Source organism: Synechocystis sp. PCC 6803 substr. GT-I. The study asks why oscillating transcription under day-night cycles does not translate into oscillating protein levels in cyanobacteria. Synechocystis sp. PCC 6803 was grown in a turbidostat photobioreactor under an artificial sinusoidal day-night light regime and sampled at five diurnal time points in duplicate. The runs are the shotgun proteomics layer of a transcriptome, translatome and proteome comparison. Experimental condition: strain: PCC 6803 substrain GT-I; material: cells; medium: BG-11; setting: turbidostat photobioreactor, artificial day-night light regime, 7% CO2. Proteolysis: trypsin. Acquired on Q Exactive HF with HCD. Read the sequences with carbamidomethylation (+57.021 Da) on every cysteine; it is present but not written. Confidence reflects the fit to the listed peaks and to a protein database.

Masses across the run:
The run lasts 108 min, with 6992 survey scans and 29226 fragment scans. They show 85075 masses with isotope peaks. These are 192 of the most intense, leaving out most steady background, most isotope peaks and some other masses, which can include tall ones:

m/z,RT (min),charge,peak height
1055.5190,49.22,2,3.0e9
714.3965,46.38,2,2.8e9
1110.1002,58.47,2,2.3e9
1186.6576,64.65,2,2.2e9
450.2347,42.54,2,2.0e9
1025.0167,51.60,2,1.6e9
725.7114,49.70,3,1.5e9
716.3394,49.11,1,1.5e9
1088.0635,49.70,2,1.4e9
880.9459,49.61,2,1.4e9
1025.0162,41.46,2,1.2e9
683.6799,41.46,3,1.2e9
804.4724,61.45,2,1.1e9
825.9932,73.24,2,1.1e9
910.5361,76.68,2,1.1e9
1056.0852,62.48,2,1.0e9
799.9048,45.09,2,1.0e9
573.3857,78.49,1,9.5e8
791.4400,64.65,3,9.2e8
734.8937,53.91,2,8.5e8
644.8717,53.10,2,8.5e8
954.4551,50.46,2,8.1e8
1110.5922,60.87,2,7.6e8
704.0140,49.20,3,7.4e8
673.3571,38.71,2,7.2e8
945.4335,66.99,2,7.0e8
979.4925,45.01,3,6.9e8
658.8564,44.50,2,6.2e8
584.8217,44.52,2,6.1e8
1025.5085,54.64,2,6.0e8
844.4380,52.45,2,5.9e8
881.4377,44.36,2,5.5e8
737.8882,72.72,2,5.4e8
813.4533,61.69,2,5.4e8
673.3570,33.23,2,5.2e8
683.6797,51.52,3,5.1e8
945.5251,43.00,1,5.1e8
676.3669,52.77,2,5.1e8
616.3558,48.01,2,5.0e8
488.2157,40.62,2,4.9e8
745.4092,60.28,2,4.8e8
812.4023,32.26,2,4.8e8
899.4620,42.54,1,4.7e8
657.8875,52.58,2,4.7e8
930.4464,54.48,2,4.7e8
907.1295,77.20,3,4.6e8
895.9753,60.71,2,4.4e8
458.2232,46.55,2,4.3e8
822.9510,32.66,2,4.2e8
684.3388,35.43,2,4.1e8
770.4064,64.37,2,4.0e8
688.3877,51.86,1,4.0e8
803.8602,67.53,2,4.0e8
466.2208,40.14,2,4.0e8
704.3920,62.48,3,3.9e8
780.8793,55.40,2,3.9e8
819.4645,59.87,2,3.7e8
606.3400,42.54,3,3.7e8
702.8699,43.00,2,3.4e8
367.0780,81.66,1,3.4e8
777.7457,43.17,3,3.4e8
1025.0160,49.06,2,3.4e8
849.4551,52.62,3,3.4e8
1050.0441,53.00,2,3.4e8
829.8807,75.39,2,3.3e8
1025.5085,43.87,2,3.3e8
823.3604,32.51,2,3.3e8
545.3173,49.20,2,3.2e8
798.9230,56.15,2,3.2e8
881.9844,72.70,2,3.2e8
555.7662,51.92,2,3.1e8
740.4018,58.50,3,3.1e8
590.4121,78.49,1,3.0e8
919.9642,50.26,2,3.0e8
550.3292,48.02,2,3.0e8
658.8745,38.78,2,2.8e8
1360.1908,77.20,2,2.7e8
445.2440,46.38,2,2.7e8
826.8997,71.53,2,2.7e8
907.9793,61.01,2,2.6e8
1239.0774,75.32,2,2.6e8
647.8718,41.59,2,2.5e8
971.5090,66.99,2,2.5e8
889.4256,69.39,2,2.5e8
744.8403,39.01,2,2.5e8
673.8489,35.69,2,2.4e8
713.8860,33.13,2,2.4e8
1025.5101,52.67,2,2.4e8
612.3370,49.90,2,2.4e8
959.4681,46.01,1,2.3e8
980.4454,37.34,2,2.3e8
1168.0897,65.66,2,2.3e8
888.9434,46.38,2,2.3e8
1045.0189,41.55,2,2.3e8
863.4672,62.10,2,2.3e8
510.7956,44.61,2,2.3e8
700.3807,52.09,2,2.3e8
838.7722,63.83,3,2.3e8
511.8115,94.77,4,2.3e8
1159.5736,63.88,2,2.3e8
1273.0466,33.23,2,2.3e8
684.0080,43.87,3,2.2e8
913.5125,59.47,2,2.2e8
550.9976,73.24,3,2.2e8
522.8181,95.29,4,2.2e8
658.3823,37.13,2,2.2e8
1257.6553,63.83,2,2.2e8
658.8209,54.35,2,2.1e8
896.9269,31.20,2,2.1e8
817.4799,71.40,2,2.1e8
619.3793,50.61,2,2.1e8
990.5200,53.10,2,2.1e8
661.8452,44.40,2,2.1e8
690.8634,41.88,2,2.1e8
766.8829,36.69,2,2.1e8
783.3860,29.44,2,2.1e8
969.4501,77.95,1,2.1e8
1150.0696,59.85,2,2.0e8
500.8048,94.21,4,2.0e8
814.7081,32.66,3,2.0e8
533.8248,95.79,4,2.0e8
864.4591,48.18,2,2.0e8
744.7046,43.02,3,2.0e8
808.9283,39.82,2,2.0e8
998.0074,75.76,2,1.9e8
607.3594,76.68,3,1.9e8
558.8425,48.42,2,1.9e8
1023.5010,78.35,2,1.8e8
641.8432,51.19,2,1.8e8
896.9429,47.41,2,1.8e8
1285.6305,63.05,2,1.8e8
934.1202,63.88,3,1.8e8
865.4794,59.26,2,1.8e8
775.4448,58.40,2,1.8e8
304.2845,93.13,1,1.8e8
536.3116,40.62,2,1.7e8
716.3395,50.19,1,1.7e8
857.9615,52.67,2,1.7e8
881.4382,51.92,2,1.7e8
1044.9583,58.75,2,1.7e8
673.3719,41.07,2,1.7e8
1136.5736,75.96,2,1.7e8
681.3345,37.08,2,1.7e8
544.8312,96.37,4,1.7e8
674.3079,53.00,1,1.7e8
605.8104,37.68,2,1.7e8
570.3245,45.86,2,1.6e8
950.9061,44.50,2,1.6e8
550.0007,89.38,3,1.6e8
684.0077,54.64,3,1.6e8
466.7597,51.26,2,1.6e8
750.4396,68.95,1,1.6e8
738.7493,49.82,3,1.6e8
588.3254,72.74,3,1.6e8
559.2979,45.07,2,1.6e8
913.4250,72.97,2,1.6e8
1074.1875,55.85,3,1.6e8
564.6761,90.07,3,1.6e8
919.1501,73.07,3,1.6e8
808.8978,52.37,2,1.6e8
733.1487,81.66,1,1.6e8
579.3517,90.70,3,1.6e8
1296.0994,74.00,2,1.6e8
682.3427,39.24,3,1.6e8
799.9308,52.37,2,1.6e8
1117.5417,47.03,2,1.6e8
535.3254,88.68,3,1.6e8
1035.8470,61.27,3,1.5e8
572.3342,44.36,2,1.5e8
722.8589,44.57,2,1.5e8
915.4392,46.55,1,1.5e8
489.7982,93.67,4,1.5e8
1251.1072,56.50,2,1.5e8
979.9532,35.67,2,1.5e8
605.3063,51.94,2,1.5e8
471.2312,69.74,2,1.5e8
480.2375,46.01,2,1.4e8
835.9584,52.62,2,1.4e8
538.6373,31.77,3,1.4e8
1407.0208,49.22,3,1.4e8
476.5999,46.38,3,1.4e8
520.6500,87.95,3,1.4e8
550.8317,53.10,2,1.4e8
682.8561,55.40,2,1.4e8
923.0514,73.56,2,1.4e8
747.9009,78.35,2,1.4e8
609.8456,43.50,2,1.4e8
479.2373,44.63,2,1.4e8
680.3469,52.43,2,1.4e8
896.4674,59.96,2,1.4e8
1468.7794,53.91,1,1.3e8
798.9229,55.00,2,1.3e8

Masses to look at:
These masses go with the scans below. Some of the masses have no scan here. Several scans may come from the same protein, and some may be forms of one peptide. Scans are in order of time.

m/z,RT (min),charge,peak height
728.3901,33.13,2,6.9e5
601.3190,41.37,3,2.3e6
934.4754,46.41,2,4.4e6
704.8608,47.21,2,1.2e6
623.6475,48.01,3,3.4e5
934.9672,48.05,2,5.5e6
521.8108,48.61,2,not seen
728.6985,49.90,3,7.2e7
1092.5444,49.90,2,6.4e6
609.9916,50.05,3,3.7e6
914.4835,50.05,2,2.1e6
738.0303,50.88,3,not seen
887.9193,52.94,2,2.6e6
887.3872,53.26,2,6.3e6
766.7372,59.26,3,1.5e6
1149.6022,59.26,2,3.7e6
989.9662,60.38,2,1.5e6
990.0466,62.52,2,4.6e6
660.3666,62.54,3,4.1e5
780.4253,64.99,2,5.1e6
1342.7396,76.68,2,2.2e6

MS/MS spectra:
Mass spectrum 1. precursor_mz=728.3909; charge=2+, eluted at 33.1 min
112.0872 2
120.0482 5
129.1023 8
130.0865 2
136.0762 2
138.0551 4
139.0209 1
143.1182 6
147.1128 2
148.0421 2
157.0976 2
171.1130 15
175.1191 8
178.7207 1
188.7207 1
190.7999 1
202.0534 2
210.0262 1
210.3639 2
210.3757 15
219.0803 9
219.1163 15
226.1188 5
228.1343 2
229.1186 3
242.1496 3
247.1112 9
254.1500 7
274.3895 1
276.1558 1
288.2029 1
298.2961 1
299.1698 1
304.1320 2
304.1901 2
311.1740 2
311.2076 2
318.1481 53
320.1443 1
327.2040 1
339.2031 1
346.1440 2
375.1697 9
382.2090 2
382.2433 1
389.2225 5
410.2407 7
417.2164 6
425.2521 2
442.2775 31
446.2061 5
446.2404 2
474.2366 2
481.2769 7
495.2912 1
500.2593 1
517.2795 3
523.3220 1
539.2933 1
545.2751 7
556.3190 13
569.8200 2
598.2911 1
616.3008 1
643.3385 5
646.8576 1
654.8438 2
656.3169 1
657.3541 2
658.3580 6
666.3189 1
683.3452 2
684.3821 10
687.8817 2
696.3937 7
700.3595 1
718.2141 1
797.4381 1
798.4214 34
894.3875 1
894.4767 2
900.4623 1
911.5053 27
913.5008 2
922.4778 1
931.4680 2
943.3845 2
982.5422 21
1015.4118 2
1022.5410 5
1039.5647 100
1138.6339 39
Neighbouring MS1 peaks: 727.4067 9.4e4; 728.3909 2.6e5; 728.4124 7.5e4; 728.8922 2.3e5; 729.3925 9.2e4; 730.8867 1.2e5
Sequences that fit:
* VAM(+15.99)VGALNQNPGLR - 99%
Labelled peaks: imm. R-NH3 at 112.09, VG-CO internal at 129.10, a_2 at 143.12, VG internal at 157.10, b_2 at 171.11, y_1 at 175.12, AM(+15.99) internal at 219.08, M(+15.99)V-CO internal at 219.12, LN internal at 228.13, GAL internal at 242.15, M(+15.99)V internal at 247.11, b_3-CH4SO at 254.15, y_2 at 288.20, ALN internal at 299.17, M(+15.99)VG internal at 304.13, b_3 at 318.15, AM(+15.99)VG internal at 375.17, NPGL internal at 382.21, a_4 at 389.22, b_5-CH4SO at 410.24, b_4 at 417.22, y_4-NH3 at 425.25, y_4 at 442.28, a_5 at 446.24, b_5 at 474.24, b_6-CH4SO at 481.28, a_6 at 517.28, y_5-NH3 at 539.29, b_6 at 545.28, y_5 at 556.32, y_11++ at 569.82, y_12++ at 643.34, b_7 at 658.36, y_6 at 684.38, precursor-CH4SO++ at 696.39, y_7 at 798.42, y_8-NH3 at 894.48, b_9 at 900.46, y_8 at 911.51, y_9 at 982.54, y_10-NH3 at 1022.54, y_10 at 1039.56, y_11 at 1138.63

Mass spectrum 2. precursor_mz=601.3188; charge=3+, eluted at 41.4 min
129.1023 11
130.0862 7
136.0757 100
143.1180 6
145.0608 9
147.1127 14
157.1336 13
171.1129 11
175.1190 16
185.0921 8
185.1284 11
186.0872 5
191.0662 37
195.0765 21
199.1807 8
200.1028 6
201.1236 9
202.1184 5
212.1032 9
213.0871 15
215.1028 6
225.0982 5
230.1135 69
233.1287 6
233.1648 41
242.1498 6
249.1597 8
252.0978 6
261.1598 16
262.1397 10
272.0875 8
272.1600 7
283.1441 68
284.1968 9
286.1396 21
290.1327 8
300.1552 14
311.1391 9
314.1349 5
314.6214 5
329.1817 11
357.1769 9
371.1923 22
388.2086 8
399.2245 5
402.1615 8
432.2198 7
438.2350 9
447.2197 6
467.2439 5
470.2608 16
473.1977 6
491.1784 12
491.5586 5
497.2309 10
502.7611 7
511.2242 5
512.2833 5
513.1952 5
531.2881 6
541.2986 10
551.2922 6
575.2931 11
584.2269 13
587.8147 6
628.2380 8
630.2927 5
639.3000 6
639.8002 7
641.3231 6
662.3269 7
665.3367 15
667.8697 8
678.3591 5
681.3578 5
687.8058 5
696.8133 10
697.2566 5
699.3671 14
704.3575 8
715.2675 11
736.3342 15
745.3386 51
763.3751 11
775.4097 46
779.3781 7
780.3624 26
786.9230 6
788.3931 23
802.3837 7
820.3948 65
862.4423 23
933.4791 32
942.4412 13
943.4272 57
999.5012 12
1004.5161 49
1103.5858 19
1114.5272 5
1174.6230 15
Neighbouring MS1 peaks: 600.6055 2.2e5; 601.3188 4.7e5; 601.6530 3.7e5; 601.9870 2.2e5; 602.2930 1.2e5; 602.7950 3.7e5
Sequences that fit:
* TQVDALAVAIGTSHGAYK - 99%
Labelled peaks: y_1-H2O at 129.10, y_1-NH3 at 130.09, imm. Y at 136.08, y_1 at 147.11, a_2 at 202.12, b_2-H2O at 212.10, b_2-NH3 at 213.09, b_2 at 230.11, AVA internal at 242.15, IGT internal at 272.16, LAV internal at 284.20, VDA internal at 286.14, DAL internal at 300.16, b_3 at 329.18, DALA internal at 371.19, VDAL internal at 399.22, y_4 at 438.24, y_9++ at 467.24, b_5-H2O at 497.23, y_10++ at 502.76, y_5 at 575.29, y_12++ at 587.81, y_6 at 662.33, b_7-H2O at 681.36, b_7 at 699.37, y_7 at 763.38, y_16++ at 786.92, y_8-H2O at 802.38, y_8 at 820.39, y_9 at 933.48, y_10 at 1004.52, y_11 at 1103.59, y_12 at 1174.62

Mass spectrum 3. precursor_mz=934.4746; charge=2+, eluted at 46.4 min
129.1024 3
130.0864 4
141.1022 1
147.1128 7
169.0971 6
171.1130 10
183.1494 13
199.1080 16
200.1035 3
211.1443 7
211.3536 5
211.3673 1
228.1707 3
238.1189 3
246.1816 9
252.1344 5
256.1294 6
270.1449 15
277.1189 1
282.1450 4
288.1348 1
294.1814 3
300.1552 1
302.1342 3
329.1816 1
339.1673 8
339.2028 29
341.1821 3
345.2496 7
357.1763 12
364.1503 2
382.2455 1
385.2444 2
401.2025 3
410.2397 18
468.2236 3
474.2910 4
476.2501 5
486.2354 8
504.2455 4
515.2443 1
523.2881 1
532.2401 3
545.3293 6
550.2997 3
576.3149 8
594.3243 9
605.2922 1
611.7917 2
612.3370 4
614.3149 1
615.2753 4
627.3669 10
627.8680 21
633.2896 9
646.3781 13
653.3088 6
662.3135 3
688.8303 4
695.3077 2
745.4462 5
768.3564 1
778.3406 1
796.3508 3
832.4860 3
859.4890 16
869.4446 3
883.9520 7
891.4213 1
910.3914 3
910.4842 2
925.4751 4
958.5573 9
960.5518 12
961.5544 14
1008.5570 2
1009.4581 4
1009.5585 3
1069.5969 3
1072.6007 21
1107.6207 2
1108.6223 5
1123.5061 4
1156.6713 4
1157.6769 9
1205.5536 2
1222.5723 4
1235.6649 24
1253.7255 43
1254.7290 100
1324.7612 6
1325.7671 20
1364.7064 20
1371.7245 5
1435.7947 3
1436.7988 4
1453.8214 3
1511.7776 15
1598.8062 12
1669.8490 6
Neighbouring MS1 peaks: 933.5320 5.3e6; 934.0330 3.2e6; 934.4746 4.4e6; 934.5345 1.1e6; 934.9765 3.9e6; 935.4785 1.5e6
Sequences that fit:
* TPASFEYNVNVTAEVVK - 99%
Labelled peaks: y_1-H2O at 129.10, y_1-NH3 at 130.09, y_1 at 147.11, a_2 at 171.11, b_2 at 199.11, y_2-H2O at 228.17, PAS-H2O internal at 238.12, y_2 at 246.18, b_3-H2O at 252.13, PAS internal at 256.13, b_3 at 270.14, TAE internal at 302.13, a_4 at 329.18, b_4-H2O at 339.17, y_3 at 345.25, b_4 at 357.18, SFE internal at 364.15, VTAE internal at 401.20, y_4 at 474.29, a_5 at 476.25, b_5-H2O at 486.24, b_5 at 504.25, PASFE internal at 532.24, y_5 at 545.33, a_6 at 605.29, b_6-H2O at 615.28, b_6 at 633.29, y_6 at 646.38, PASFEY internal at 695.31, y_7 at 745.45, a_7 at 768.36, b_7-H2O at 778.34, b_7 at 796.35, y_8 at 859.49, y_16++ at 883.95, b_8 at 910.39, precursor-H2O++ at 925.48, y_9 at 958.56, b_9 at 1009.46, y_10 at 1072.60, b_10 at 1123.51, b_11-NH3 at 1205.55, b_11 at 1222.57, y_11 at 1235.66, y_12 at 1364.71, y_13 at 1511.78, y_14 at 1598.81, y_15 at 1669.85
Probable second peptide in the scan: TTPIQAPPVPVQYQVVK (2+, m/z 933.03): b_3 at 300.16, b_6 at 612.34, y_8 at 960.55, y_10 at 1156.67, y_11 at 1253.73, y_12 at 1324.76

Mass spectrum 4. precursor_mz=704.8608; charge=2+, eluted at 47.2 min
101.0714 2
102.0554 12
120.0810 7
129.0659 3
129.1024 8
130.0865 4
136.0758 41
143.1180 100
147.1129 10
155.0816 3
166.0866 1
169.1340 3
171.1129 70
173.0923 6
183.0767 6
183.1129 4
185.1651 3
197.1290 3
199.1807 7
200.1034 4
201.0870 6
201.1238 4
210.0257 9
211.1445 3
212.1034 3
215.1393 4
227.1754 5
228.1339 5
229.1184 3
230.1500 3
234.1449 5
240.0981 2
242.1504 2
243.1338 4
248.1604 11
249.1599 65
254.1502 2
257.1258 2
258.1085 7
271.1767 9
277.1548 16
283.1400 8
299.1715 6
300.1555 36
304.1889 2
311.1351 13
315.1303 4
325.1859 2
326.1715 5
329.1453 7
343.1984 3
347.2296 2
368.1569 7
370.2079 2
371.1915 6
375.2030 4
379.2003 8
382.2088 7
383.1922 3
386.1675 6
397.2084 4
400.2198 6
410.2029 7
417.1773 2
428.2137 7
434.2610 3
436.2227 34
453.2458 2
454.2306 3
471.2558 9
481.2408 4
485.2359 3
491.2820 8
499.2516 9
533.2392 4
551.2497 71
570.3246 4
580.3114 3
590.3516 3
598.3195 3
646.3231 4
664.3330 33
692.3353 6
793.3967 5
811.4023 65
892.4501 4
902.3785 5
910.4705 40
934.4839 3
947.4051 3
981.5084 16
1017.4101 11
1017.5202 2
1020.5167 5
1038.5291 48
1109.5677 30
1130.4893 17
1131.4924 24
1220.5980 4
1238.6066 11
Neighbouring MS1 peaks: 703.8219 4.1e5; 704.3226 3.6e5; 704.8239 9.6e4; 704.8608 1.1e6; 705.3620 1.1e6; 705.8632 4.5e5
Sequences that fit:
* GIEAGAVFIN(+0.98)GMTK - 99%
Labelled peaks: AG-CO internal at 101.07, imm. E at 102.06, imm. F at 120.08, AG internal at 129.07, y_1-H2O at 129.10, y_1-NH3 at 130.09, a_2 at 143.12, y_1 at 147.11, b_2 at 171.11, EA-CO internal at 173.09, EA-H2O internal at 183.08, AGA internal at 200.10, EA internal at 201.09, IN(+0.98)-CO internal at 201.12, IE-CO internal at 215.14, GAV internal at 228.13, IN(+0.98) internal at 229.12, y_2-H2O at 230.15, EAG-H2O internal at 240.10, IE internal at 243.13, y_2 at 248.16, EAG internal at 258.11, AGAV internal at 299.17, b_3 at 300.16, EAGA internal at 329.15, a_4 at 343.20, b_4 at 371.19, GAVF internal at 375.20, y_3 at 379.20, a_5 at 400.22, b_5-H2O at 410.20, IN(+0.98)GM internal at 417.18, b_5 at 428.21, y_4 at 436.22, a_6 at 471.26, b_6-H2O at 481.24, b_6 at 499.25, y_5-H2O at 533.24, y_5 at 551.25, a_7 at 570.32, b_7-H2O at 580.31, b_7 at 598.32, y_6-H2O at 646.32, y_6 at 664.33, y_7-H2O at 793.40, y_7 at 811.40, y_8 at 910.47, y_9 at 981.51, y_10-H2O at 1020.52, y_10 at 1038.53, y_11 at 1109.57, y_12-H2O at 1220.60, y_12 at 1238.61

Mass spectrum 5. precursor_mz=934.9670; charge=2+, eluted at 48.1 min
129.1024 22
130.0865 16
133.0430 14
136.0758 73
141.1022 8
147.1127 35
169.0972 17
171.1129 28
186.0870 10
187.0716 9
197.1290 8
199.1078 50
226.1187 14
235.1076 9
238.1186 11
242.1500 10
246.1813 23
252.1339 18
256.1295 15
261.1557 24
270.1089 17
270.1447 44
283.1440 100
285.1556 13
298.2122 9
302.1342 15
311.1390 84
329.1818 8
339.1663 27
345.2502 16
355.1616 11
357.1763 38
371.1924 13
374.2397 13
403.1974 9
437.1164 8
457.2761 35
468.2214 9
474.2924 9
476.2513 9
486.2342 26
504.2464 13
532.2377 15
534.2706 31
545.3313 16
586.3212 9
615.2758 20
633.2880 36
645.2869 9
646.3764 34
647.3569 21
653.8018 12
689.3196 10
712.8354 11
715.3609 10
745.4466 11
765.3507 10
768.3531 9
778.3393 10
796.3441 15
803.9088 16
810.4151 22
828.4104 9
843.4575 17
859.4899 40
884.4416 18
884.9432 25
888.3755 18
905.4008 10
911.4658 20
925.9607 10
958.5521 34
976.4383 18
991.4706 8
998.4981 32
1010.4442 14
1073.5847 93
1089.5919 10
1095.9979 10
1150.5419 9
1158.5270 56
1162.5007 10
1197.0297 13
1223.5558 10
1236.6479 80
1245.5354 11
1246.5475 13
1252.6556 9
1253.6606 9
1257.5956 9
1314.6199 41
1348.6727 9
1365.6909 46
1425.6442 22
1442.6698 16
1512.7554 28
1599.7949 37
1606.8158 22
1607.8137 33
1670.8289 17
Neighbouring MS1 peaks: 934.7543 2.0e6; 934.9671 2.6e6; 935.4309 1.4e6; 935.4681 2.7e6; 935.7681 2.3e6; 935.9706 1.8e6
Compared with scan 3, the neutral mass is about 0.98 Da heavier. The peaks in common include scan 3's y_2, y_3, y_4, y_5, y_6, y_7, y_8 and y_9. Shifted by that mass: that scan's b_9 to 1010.44, b_11 to 1223.56, y_10 to 1073.58, y_11 to 1236.65, y_12 to 1365.69.
Sequences that fit:
* TPASFEYN(+0.98)VNVTAEVVK - 99%
Labelled peaks: y_1-H2O at 129.10, y_1-NH3 at 130.09, imm. Y at 136.08, PA-CO internal at 141.10, y_1 at 147.11, PA internal at 169.10, a_2 at 171.11, b_2 at 199.11, SF internal at 235.11, PAS-H2O internal at 238.12, a_3 at 242.15, y_2 at 246.18, b_3-H2O at 252.13, PAS internal at 256.13, b_3 at 270.14, TAE internal at 302.13, a_4 at 329.18, b_4-H2O at 339.17, y_3 at 345.25, b_4 at 357.18, PASF internal at 403.20, y_4 at 474.29, a_5 at 476.25, b_5-H2O at 486.23, b_5 at 504.25, PASFE internal at 532.24, y_5 at 545.33, b_6-H2O at 615.28, b_6 at 633.29, y_6 at 646.38, y_7 at 745.45, a_7 at 768.35, b_7-H2O at 778.34, b_7 at 796.34, y_8 at 859.49, y_16++ at 884.44, y_16++ iso1 at 884.94, precursor-H2O++ at 925.96, y_9 at 958.55, b_9 at 1010.44, y_10 at 1073.58, b_11 at 1223.56, y_11 at 1236.65, y_12-NH3 at 1348.67, y_12 at 1365.69, y_13 at 1512.76, y_14 at 1599.79, y_15 at 1670.83

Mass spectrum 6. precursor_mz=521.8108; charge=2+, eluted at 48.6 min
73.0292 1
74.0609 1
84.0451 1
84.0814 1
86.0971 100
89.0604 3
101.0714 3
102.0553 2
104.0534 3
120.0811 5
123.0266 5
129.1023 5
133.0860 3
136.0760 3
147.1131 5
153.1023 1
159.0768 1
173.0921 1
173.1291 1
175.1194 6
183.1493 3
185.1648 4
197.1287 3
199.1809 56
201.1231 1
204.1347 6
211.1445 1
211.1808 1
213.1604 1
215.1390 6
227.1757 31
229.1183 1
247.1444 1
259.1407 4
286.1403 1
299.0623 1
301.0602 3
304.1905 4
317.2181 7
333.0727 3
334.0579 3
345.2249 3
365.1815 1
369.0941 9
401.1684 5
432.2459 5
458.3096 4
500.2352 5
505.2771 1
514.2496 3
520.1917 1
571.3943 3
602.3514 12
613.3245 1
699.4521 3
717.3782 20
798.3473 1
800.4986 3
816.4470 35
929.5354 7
Sequences that fit:
* ILVDGLDIGK - 99%
Labelled peaks: imm. K-NH3 at 84.08, imm. L/I at 86.10, y_1-H2O at 129.10, y_1 at 147.11, LV-CO internal at 185.16, a_2 at 199.18, LD-CO internal at 201.12, y_2 at 204.13, LV internal at 213.16, b_2 at 227.18, LD internal at 229.12, DGL internal at 286.14, y_3 at 317.22, DGLD internal at 401.17, y_4 at 432.25, y_6 at 602.35, y_7 at 717.38, y_8 at 816.45, y_9 at 929.54

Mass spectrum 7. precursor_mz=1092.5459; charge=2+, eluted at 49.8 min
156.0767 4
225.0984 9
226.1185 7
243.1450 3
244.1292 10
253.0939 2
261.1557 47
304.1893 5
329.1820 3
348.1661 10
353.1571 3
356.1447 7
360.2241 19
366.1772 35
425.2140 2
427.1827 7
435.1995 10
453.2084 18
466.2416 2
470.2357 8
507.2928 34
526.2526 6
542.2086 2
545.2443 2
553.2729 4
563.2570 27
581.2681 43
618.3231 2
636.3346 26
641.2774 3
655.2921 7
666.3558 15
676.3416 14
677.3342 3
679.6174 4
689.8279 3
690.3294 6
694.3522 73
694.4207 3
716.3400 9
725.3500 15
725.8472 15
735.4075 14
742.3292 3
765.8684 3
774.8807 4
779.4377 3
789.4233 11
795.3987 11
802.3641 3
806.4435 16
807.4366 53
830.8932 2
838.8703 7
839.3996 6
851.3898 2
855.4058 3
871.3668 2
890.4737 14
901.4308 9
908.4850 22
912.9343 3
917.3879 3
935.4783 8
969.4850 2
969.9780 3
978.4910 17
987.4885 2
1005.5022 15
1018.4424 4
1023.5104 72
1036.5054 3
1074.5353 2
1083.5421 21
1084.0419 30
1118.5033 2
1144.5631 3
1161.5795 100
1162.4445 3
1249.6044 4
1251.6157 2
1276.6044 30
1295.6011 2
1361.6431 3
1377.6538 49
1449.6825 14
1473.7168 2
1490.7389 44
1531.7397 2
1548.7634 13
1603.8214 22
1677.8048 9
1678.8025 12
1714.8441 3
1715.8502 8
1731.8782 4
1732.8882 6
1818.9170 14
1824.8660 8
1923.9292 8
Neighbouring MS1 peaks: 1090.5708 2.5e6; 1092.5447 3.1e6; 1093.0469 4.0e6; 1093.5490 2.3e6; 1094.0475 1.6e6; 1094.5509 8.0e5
Sequences that fit:
* LDHSQLLTDPEEAVEFVNK - 99%
Labelled peaks: HS internal at 225.10, y_2-H2O at 243.15, y_2-NH3 at 244.13, DH internal at 253.09, y_2 at 261.16, SQL internal at 329.18, b_3-H2O at 348.17, HSQ internal at 353.16, PEE internal at 356.14, y_3 at 360.22, b_3 at 366.18, a_4 at 425.21, PEEA internal at 427.18, b_4-H2O at 435.20, b_4 at 453.21, HSQL internal at 466.24, y_4 at 507.29, PEEAV internal at 526.25, a_5 at 553.27, b_5-H2O at 563.26, b_5 at 581.27, y_5-H2O at 618.32, y_5 at 636.33, PEEAVE internal at 655.29, a_6 at 666.36, b_6-H2O at 676.34, b_12++ at 689.83, b_6 at 694.35, b_13-H2O++ at 716.34, b_13++ at 725.35, b_13++ iso1 at 725.85, y_6 at 735.41, b_14-H2O++ at 765.87, b_14++ at 774.88, a_7 at 779.44, b_7-H2O at 789.42, y_7 at 806.44, b_7 at 807.44, b_15-NH3++ at 830.89, b_15++ at 839.40, b_8-H2O at 890.47, b_8 at 908.49, b_16++ at 912.93, y_8 at 935.48, y_17-H2O++ at 969.49, y_17-NH3++ at 969.98, y_17++ at 978.49, b_9-H2O at 1005.50, b_9 at 1023.51, precursor-H2O++ at 1083.54, precursor-H2O++ iso1 at 1084.04, y_10 at 1161.58, b_11 at 1249.60, y_11 at 1276.60, y_12 at 1377.65, b_13 at 1449.68, y_13-NH3 at 1473.72, y_13 at 1490.74, b_14-NH3 at 1531.74, b_14 at 1548.76, y_14 at 1603.82, b_15 at 1677.80, b_15 iso1 at 1678.80, y_15-NH3 at 1714.84, y_15 at 1731.88, y_15 iso1 at 1732.89, y_16 at 1818.92, b_16 at 1824.87, b_17 at 1923.93

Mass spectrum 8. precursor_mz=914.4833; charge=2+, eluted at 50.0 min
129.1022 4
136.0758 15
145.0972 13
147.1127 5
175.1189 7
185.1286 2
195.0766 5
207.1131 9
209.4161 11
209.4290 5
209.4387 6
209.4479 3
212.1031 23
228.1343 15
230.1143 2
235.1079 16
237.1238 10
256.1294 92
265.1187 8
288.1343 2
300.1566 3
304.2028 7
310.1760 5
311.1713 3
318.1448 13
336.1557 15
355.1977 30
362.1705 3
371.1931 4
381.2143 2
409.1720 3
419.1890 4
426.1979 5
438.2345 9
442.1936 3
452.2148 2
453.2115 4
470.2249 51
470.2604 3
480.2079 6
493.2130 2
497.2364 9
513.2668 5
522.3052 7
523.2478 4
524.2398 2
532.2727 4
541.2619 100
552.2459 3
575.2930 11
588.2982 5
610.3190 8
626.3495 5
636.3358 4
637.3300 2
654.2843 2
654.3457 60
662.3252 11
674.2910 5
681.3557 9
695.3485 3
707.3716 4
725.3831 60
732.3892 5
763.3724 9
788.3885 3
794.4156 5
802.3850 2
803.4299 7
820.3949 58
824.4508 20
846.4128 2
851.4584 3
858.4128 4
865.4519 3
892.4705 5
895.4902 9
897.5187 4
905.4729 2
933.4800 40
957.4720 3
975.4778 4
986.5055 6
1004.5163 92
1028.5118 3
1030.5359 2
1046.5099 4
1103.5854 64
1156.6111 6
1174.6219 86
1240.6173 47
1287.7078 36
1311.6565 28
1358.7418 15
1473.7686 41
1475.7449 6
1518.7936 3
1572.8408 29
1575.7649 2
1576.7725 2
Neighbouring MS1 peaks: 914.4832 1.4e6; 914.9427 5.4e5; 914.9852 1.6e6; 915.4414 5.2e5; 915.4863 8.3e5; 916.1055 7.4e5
Relative to scan 2, the neutral mass is about 26.02 Da heavier. Shared peaks include scan 2's y_5, y_6, y_7, y_8, y_9, y_10, y_11 and y_12. Shifted by that mass: that scan's b_2 to 256.13, b_3 to 355.20, b_7 to 725.38.
Sequences that fit:
* (+26.02)-TQVDALAVAIGTSHGAYK - 85%
Labelled peaks: y_1-H2O at 129.10, imm. Y at 136.08, y_1 at 147.11, AL internal at 185.13, AY-CO internal at 207.11, a_2 at 228.13, AY internal at 235.11, b_2 at 256.13, DAL internal at 300.16, y_2 at 310.18, b_3 at 355.20, DALA internal at 371.19, y_3 at 381.21, y_4 at 438.23, b_4-H2O at 452.21, b_4 at 470.22, a_5 at 513.27, b_5-H2O at 523.25, b_5-NH3 at 524.24, b_5 at 541.26, y_5 at 575.29, a_6 at 626.35, b_6-H2O at 636.34, b_6 at 654.35, y_6 at 662.33, b_7-H2O at 707.37, b_7 at 725.38, y_7 at 763.37, y_8-H2O at 802.39, y_8 at 820.39, b_8 at 824.45, b_9 at 895.49, precursor-H2O++ at 905.47, y_9 at 933.48, y_10-H2O at 986.51, y_10 at 1004.52, y_11 at 1103.59, y_12-H2O at 1156.61, y_12 at 1174.62, y_13 at 1287.71, y_14 at 1358.74, y_15 at 1473.77, b_16 at 1518.79, y_16 at 1572.84

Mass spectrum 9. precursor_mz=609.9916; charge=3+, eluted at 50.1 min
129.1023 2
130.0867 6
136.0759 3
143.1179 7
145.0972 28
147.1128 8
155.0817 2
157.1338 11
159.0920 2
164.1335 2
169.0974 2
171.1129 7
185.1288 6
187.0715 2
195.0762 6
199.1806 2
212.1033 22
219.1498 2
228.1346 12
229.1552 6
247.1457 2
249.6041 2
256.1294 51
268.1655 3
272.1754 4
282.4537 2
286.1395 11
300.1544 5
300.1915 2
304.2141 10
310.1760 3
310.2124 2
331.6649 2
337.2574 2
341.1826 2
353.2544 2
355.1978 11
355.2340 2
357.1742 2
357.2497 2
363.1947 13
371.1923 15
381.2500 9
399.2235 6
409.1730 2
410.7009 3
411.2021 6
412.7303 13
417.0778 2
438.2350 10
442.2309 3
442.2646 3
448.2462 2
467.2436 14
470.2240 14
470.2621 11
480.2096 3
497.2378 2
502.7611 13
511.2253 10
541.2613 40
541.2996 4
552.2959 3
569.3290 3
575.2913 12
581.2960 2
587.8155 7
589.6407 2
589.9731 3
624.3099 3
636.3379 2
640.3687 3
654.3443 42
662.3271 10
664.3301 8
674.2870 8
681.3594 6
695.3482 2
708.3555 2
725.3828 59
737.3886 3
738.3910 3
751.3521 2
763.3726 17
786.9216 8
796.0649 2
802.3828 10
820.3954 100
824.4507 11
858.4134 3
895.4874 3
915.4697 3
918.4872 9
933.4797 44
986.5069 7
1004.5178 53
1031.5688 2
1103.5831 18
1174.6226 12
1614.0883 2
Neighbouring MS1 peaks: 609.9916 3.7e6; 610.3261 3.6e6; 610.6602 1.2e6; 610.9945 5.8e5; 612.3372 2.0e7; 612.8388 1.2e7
Same neutral mass as scan 8, in a different charge state and at about the same time. Shared peaks include that scan's y_5, y_6, y_7, y_8, y_9, y_10, y_11 and y_12.
Sequences that fit:
* (+26.02)-TQVDALAVAIGTSHGAYK - 90%
Labelled peaks: y_1-H2O at 129.10, y_1-NH3 at 130.09, imm. Y at 136.08, AV-CO internal at 143.12, y_1 at 147.11, AL-CO internal at 157.13, AV internal at 171.11, AL internal at 185.13, DA internal at 187.07, a_2 at 228.13, b_2 at 256.13, VDA internal at 286.14, DAL internal at 300.15, y_2 at 310.18, y_6++ at 331.66, b_3 at 355.20, ALAV internal at 355.23, DALA internal at 371.19, VDAL internal at 399.22, y_8++ at 410.70, y_4 at 438.24, a_4 at 442.23, y_9++ at 467.24, b_4 at 470.22, y_10++ at 502.76, b_5 at 541.26, y_11++ at 552.30, y_5 at 575.29, y_12++ at 587.82, b_6-H2O at 636.34, b_6 at 654.34, y_6 at 662.33, b_7-NH3 at 708.36, b_7 at 725.38, y_15++ at 737.39, y_7 at 763.37, y_16++ at 786.92, y_8-H2O at 802.38, y_8 at 820.40, b_8 at 824.45, b_9 at 895.49, y_9-H2O at 915.47, y_9 at 933.48, y_10-H2O at 986.51, y_10 at 1004.52, y_11 at 1103.58, y_12 at 1174.62

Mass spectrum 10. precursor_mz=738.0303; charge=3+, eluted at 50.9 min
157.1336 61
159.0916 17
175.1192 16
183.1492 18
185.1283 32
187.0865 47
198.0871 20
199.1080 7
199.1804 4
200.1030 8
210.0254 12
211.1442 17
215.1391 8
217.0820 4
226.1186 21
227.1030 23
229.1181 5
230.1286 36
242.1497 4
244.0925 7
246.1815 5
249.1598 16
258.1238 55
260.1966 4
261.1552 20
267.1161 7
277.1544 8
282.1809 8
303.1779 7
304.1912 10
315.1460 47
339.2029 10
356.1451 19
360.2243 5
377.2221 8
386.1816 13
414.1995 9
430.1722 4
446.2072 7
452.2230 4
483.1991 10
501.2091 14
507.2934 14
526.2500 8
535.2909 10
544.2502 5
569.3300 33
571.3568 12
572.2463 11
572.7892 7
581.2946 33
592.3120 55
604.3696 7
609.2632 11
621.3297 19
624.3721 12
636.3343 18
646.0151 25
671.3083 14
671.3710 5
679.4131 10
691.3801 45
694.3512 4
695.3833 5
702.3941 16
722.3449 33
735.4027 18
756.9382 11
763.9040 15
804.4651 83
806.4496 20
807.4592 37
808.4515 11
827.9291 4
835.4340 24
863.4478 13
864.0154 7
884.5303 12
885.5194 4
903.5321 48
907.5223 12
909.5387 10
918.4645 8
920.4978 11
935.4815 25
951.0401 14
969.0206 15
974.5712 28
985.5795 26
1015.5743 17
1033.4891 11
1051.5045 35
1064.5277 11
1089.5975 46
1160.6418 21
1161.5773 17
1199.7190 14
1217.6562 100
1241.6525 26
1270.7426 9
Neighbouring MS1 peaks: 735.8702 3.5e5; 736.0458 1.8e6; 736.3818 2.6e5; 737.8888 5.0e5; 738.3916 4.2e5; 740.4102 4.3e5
Compared with scan 7, this peptide measures about 27.99 Da heavier. The peaks in common include scan 7's y_2, y_3, y_4, y_5, y_6, y_8 and y_10. Moved by the same mass: that scan's b_5 to 609.26, b_6 to 722.34, b_7 to 835.43, b_9 to 1051.50.
Sequences that fit:
* LDHS(+27.99)QLLTDPEEAVEFVNK - 85%
Labelled peaks: b_2 at 229.12, y_2 at 261.16, y_3 at 360.22, y_4 at 507.29, y_10++ at 581.29, b_5 at 609.26, y_5 at 636.33, a_6 at 694.35, b_6 at 722.34, y_6 at 735.40, b_7 at 835.43, b_8-H2O at 918.46, y_8 at 935.48, b_18++ at 1033.49, b_9 at 1051.50, y_9 at 1064.53, y_10 at 1161.58

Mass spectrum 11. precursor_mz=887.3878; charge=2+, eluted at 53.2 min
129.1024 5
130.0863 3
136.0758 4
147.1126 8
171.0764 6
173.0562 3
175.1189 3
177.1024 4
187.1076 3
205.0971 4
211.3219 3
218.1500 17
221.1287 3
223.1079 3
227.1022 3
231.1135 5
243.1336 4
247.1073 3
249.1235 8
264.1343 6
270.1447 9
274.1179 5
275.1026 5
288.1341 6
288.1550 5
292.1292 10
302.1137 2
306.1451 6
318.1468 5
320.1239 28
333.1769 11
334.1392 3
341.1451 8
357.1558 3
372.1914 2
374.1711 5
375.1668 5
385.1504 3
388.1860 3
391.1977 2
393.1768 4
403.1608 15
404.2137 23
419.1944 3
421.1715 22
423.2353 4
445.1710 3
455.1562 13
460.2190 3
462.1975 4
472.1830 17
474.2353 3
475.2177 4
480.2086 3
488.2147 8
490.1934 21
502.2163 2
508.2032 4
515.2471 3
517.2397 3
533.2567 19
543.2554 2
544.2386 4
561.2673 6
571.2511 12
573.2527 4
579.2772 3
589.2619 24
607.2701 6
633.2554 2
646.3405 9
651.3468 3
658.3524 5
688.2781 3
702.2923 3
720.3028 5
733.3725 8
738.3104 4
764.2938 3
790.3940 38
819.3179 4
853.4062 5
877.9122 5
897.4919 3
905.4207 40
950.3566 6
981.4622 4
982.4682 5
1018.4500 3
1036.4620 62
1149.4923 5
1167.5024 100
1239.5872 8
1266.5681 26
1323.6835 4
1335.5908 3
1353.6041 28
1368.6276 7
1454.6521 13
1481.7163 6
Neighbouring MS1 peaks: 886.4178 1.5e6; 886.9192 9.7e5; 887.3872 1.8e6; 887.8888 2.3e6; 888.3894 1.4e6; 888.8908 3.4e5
Sequences that fit:
* N(+0.98)GFTSVMMDGSLEADAK - 99%
Labelled peaks: y_1-H2O at 129.10, y_1-NH3 at 130.09, y_1 at 147.11, b_2 at 173.06, GF-CO internal at 177.10, SV internal at 187.11, GF internal at 205.10, y_2 at 218.15, FT-CO internal at 221.13, FT-H2O internal at 231.11, LE internal at 243.13, FT internal at 249.12, TSV-H2O internal at 270.14, GFT-H2O internal at 288.13, TSV internal at 288.16, a_3 at 292.13, b_3-H2O at 302.11, GFT internal at 306.15, SVM internal at 318.15, b_3 at 320.12, y_3 at 333.18, a_4 at 393.18, b_4-H2O at 403.16, y_4 at 404.21, TSVM internal at 419.19, b_4 at 421.17, a_5 at 480.21, b_5-H2O at 490.19, b_5 at 508.20, y_5-H2O at 515.25, y_5 at 533.26, a_6 at 579.28, b_6-H2O at 589.26, b_6 at 607.27, y_6 at 646.34, b_7-H2O at 720.30, y_7 at 733.37, b_7 at 738.31, y_8 at 790.39, y_9 at 905.42, y_10-H2O at 1018.45, y_10 at 1036.46, y_11-H2O at 1149.49, y_11 at 1167.50, y_12 at 1266.57, y_13-H2O at 1335.59, y_13 at 1353.60, y_14 at 1454.65

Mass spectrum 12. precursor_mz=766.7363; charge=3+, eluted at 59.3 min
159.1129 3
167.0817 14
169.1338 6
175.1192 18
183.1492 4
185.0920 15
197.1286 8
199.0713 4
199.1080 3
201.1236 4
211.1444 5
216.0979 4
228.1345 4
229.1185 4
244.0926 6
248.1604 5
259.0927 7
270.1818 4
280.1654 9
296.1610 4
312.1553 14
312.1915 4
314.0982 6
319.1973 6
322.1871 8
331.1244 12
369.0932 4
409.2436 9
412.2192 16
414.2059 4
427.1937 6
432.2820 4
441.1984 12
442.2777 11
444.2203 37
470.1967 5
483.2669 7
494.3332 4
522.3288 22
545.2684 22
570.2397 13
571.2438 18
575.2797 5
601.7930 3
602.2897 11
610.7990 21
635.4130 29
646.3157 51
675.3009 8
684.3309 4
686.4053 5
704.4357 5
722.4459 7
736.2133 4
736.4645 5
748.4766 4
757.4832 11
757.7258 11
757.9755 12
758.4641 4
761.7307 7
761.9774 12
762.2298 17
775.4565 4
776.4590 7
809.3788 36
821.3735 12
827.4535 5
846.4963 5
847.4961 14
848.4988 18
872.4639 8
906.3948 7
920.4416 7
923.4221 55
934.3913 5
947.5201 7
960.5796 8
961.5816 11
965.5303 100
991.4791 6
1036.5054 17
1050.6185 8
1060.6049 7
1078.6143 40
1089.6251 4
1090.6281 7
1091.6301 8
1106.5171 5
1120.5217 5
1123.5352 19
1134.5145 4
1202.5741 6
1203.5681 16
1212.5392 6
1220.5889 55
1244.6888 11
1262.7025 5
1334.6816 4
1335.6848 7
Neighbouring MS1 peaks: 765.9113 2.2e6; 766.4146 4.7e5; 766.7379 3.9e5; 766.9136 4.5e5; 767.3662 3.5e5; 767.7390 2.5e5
Sequences that fit:
* PPTLLLSQDLPSLNYTTPGDR - 99%
Labelled peaks: PS-H2O internal at 167.08, y_1 at 175.12, LP-CO internal at 183.15, PS internal at 185.09, PT internal at 199.11, LS internal at 201.12, LP internal at 211.14, SQ internal at 216.10, LN internal at 228.13, DL internal at 229.12, QD internal at 244.09, b_3 at 296.16, PTL internal at 312.19, SQD internal at 331.12, b_4 at 409.24, PSLN internal at 412.22, y_4-NH3 at 427.19, y_4 at 444.22, a_5 at 494.33, b_5 at 522.33, y_5 at 545.27, PSLNY internal at 575.28, y_11-H2O++ at 601.79, y_11-NH3++ at 602.29, y_11++ at 610.80, b_6 at 635.41, y_6 at 646.32, b_7-H2O at 704.44, b_7 at 722.45, y_7 at 809.38, y_8-NH3 at 906.39, y_8 at 923.42, b_9-H2O at 947.52, b_9 at 965.53, y_9 at 1036.51, a_10 at 1050.62, b_10-H2O at 1060.60, b_10 at 1078.61, y_10-NH3 at 1106.52, y_10 at 1123.54, y_11-H2O at 1202.57, y_11-NH3 at 1203.57, y_11 at 1220.59, b_12-H2O at 1244.69, b_12 at 1262.70

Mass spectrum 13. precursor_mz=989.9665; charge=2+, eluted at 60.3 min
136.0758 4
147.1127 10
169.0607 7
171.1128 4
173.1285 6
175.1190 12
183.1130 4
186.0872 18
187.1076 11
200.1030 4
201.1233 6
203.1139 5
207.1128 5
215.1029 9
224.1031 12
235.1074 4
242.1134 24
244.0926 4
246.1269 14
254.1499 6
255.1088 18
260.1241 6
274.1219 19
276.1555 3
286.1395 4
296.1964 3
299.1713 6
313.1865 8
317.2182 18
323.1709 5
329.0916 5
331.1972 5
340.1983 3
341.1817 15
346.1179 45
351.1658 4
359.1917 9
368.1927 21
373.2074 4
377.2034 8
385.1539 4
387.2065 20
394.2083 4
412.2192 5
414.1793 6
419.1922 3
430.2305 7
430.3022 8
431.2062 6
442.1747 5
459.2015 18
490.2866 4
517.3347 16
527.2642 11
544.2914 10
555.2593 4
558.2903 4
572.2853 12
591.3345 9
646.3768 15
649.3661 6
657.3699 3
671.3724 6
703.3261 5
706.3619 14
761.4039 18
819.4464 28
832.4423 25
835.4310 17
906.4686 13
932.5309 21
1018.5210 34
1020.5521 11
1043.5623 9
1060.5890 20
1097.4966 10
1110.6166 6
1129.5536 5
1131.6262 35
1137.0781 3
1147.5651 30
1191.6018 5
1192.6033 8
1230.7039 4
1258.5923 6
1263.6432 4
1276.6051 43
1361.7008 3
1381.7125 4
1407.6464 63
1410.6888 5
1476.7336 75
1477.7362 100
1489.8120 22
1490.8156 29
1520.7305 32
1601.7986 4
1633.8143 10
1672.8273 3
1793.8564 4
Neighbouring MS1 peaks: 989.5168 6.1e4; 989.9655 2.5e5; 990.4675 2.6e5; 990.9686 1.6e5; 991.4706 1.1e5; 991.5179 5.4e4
Sequences that fit:
* GQCLLMEEWADESIGLK - 99%
Labelled peaks: y_1 at 147.11, b_2-NH3 at 169.06, b_2 at 186.09, y_3 at 317.22, b_3-NH3 at 329.09, b_3 at 346.12, CLL internal at 387.21, y_4 at 430.30, a_4 at 431.21, b_4-NH3 at 442.17, b_4 at 459.20, y_5 at 517.33, a_5 at 544.29, b_5-NH3 at 555.26, b_5 at 572.29, y_6 at 646.38, b_6 at 703.33, y_7 at 761.40, y_8 at 832.44, y_9 at 1018.52, y_10-H2O at 1129.55, y_10 at 1147.57, y_11-H2O at 1258.59, y_11 at 1276.61, y_12 at 1407.65, y_13 at 1520.73, y_14 at 1633.81, y_15 at 1793.86

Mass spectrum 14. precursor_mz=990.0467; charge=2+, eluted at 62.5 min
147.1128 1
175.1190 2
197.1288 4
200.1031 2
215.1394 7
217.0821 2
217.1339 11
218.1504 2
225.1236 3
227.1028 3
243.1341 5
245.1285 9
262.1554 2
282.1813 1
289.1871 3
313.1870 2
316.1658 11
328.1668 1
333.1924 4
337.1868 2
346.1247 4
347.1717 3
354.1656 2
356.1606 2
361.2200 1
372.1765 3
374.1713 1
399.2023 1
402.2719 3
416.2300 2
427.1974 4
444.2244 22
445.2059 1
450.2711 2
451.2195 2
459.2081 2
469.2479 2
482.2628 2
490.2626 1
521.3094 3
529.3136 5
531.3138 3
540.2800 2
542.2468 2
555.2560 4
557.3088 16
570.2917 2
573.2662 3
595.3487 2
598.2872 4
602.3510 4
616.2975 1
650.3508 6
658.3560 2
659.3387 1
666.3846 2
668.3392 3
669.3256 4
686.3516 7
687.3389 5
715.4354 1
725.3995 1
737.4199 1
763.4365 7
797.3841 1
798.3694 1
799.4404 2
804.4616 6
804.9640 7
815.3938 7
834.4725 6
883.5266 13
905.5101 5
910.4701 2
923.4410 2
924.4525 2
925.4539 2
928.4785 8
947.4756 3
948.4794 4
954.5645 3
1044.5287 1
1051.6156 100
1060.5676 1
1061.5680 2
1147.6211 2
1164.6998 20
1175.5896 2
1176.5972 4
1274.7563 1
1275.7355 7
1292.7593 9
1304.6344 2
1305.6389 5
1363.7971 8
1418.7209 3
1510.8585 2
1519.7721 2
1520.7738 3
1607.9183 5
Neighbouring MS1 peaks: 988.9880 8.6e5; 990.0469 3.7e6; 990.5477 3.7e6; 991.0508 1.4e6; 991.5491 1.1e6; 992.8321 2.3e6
Sequences that fit:
* EIEPFAQLPAPAIAEIAAK - 99%
Labelled peaks: y_1 at 147.11, AQ internal at 200.10, a_2 at 215.14, PF-CO internal at 217.13, y_2 at 218.15, b_2-H2O at 225.12, EP internal at 227.10, b_2 at 243.13, PF internal at 245.13, LPA internal at 282.18, y_3 at 289.19, AQL internal at 313.19, PFA internal at 316.17, PAPA internal at 337.19, FAQ internal at 347.17, b_3-H2O at 354.17, EPF-H2O internal at 356.16, b_3 at 372.18, EPF internal at 374.17, y_4 at 402.27, PFAQ internal at 444.22, EPFA internal at 445.21, PAPAI internal at 450.27, b_4-H2O at 451.22, PAIAE internal at 482.26, PAPAIA internal at 521.31, y_5 at 531.31, PFAQL internal at 557.31, PAIAEI internal at 595.35, b_5-H2O at 598.29, y_6 at 602.35, b_5 at 616.30, a_6 at 659.34, b_6-H2O at 669.33, b_6 at 687.34, y_7 at 715.44, b_7-H2O at 797.38, b_7-NH3 at 798.37, y_16++ at 804.46, y_16++ iso1 at 804.96, b_7 at 815.39, y_9 at 883.53, b_8-H2O at 910.47, b_8 at 928.48, y_10 at 954.56, y_11 at 1051.62, y_12 at 1164.70, b_11-NH3 at 1176.60, y_13-H2O at 1274.76, y_13-NH3 at 1275.74, y_13 at 1292.76, y_14 at 1363.80, y_15 at 1510.86, y_16 at 1607.92
Probable second peptide in the scan: TDELTLEDITQEVESVR (2+, m/z 988.99): y_1 at 175.12, b_2 at 217.08, b_3 at 346.12, y_3 at 361.22, b_4 at 459.21, y_4 at 490.26, y_8 at 947.48, y_9 at 1060.57, y_10 at 1175.59, y_11 at 1304.63

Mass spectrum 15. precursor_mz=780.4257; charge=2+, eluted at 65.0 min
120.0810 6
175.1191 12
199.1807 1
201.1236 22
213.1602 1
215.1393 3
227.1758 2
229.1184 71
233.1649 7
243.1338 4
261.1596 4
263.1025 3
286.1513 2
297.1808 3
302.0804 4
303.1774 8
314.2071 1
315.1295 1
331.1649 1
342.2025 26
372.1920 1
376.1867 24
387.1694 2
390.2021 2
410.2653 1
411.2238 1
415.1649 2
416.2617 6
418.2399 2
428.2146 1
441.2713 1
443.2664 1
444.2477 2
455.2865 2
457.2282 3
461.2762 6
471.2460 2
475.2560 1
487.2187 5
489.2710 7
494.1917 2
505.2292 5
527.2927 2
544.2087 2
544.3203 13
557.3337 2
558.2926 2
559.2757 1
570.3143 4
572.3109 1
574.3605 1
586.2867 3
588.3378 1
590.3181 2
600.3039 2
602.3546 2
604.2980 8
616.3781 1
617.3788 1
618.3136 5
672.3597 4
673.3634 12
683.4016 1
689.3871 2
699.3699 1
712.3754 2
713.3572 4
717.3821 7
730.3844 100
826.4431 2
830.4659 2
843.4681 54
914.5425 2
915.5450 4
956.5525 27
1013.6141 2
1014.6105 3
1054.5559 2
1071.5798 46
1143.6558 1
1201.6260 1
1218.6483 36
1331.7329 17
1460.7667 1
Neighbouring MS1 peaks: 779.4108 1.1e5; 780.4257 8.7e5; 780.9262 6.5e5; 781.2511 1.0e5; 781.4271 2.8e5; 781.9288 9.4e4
Sequences that fit:
* VELFDLLGEQLQR - 99%
Labelled peaks: imm. F at 120.08, y_1 at 175.12, LL-CO internal at 199.18, a_2 at 201.12, EL-CO internal at 215.14, LL internal at 227.18, b_2 at 229.12, LF-CO internal at 233.16, EL internal at 243.13, LF internal at 261.16, FD internal at 263.10, y_2-NH3 at 286.15, y_2 at 303.18, a_3 at 314.21, GEQ internal at 315.13, b_3 at 342.20, ELF-H2O internal at 372.19, LFD internal at 376.19, ELF internal at 390.20, y_3 at 416.26, LGEQ internal at 428.21, a_4 at 461.28, b_4 at 489.27, ELFD internal at 505.23, y_4-NH3 at 527.29, y_4 at 544.32, b_5-H2O at 586.29, b_5 at 604.30, y_5 at 673.36, a_6 at 689.39, b_6-H2O at 699.37, y_6-H2O at 712.38, y_6-NH3 at 713.36, b_6 at 717.38, y_6 at 730.38, y_7-NH3 at 826.44, b_7 at 830.47, y_7 at 843.47, y_8 at 956.55, y_9-NH3 at 1054.56, y_9 at 1071.58, y_10-NH3 at 1201.63, y_10 at 1218.65, y_11 at 1331.73, y_12 at 1460.77

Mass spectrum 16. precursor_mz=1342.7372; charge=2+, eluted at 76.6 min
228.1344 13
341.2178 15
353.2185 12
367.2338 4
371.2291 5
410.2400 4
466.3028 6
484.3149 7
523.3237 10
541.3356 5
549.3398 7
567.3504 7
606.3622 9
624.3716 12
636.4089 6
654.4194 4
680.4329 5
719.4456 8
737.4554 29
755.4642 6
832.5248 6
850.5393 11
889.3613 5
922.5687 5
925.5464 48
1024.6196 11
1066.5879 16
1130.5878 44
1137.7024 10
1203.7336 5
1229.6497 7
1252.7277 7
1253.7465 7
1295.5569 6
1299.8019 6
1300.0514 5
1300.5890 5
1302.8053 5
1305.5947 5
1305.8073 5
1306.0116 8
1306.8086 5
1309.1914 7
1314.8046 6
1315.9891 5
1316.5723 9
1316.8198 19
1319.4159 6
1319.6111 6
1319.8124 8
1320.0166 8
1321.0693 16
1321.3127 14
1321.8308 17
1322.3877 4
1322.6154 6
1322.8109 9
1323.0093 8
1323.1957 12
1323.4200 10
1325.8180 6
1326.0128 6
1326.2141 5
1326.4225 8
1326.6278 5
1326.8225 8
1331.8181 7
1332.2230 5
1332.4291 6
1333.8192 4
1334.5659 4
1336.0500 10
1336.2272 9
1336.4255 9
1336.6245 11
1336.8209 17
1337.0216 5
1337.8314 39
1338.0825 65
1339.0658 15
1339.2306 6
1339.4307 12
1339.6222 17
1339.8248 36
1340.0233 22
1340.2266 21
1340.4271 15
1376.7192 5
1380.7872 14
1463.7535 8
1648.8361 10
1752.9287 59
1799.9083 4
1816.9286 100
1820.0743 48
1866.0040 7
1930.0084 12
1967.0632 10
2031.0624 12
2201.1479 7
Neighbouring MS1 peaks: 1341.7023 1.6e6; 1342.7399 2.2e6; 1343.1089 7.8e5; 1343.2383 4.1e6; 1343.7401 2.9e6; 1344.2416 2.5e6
Sequences that fit:
* GLSILGLTLPAGQSFVPELNLEM(+15.99)LR - 90%
Labelled peaks: LNL internal at 341.22, b_4-H2O at 353.22, b_4 at 371.23, b_5-H2O at 466.30, b_5 at 484.31, b_6-H2O at 523.32, b_6 at 541.34, b_7-H2O at 636.41, b_7 at 654.42, b_8-H2O at 737.46, b_8 at 755.46, b_9-H2O at 850.54, y_9-CH4SO at 1066.59, y_9 at 1130.59, y_10 at 1229.65, y_11 at 1376.72, y_12 at 1463.75, y_14 at 1648.84, y_16-CH4SO at 1752.93, y_16-NH3 at 1799.91, y_16 at 1816.93, y_17-CH4SO at 1866.00, y_17 at 1930.01, y_18-CH4SO at 1967.06, y_18 at 2031.06, y_20 at 2201.15

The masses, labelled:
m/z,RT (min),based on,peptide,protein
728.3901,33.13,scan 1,VAM(+15.99)VGALNQNPGLR,gst1
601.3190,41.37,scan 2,TQVDALAVAIGTSHGAYK,fbaA
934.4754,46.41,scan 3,TPASFEYNVNVTAEVVK,fbaA
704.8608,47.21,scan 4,GIEAGAVFIN(+0.98)GMTK,gabD
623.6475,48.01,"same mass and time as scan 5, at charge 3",TPASFEYN(+0.98)VNVTAEVVK,fbaA
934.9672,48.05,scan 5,TPASFEYN(+0.98)VNVTAEVVK,fbaA
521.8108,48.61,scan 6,ILVDGLDIGK,hlyB
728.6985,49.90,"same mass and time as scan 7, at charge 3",LDHSQLLTDPEEAVEFVNK,fbaA
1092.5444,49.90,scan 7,LDHSQLLTDPEEAVEFVNK,fbaA
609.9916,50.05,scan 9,(+26.02)-TQVDALAVAIGTSHGAYK,fbaA
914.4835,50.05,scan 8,(+26.02)-TQVDALAVAIGTSHGAYK,fbaA
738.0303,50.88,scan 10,LDHS(+27.99)QLLTDPEEAVEFVNK,fbaA
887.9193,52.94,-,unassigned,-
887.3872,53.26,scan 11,N(+0.98)GFTSVMMDGSLEADAK,fbaA
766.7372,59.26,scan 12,PPTLLLSQDLPSLNYTTPGDR,slr1322
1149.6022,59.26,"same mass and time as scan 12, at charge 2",PPTLLLSQDLPSLNYTTPGDR,slr1322
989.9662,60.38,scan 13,GQCLLMEEWADESIGLK,gst1
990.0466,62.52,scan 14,EIEPFAQLPAPAIAEIAAK,hlyB
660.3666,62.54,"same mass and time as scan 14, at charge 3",EIEPFAQLPAPAIAEIAAK,hlyB
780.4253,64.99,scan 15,VELFDLLGEQLQR,hlyB
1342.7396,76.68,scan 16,GLSILGLTLPAGQSFVPELNLEM(+15.99)LR,slr1322

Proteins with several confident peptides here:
- Scans 1 and 13: 2 peptides of Glutathione S-transferase (gst1, P74665). These scans cover residues 88-104 and 107-120 of its 271 residues.
- Scans 2, 3, 5, 7, 8, 9, 10 and 11: 4 peptides of Fructose-bisphosphate aldolase class 2 (fbaA, Q55664). These scans cover residues 97-130 and 166-202 of its 359 residues.
- Scans 6, 14 and 15: 3 peptides of HlyB family (hlyB, P74176). These scans cover residues 14-32, 137-149 and 826-835 of its 1011 residues.
- Scans 12 and 16: 2 peptides of Metalloprotease slr1322 (slr1322, P74002). These scans cover residues 2-22 and 106-130 of its 489 residues.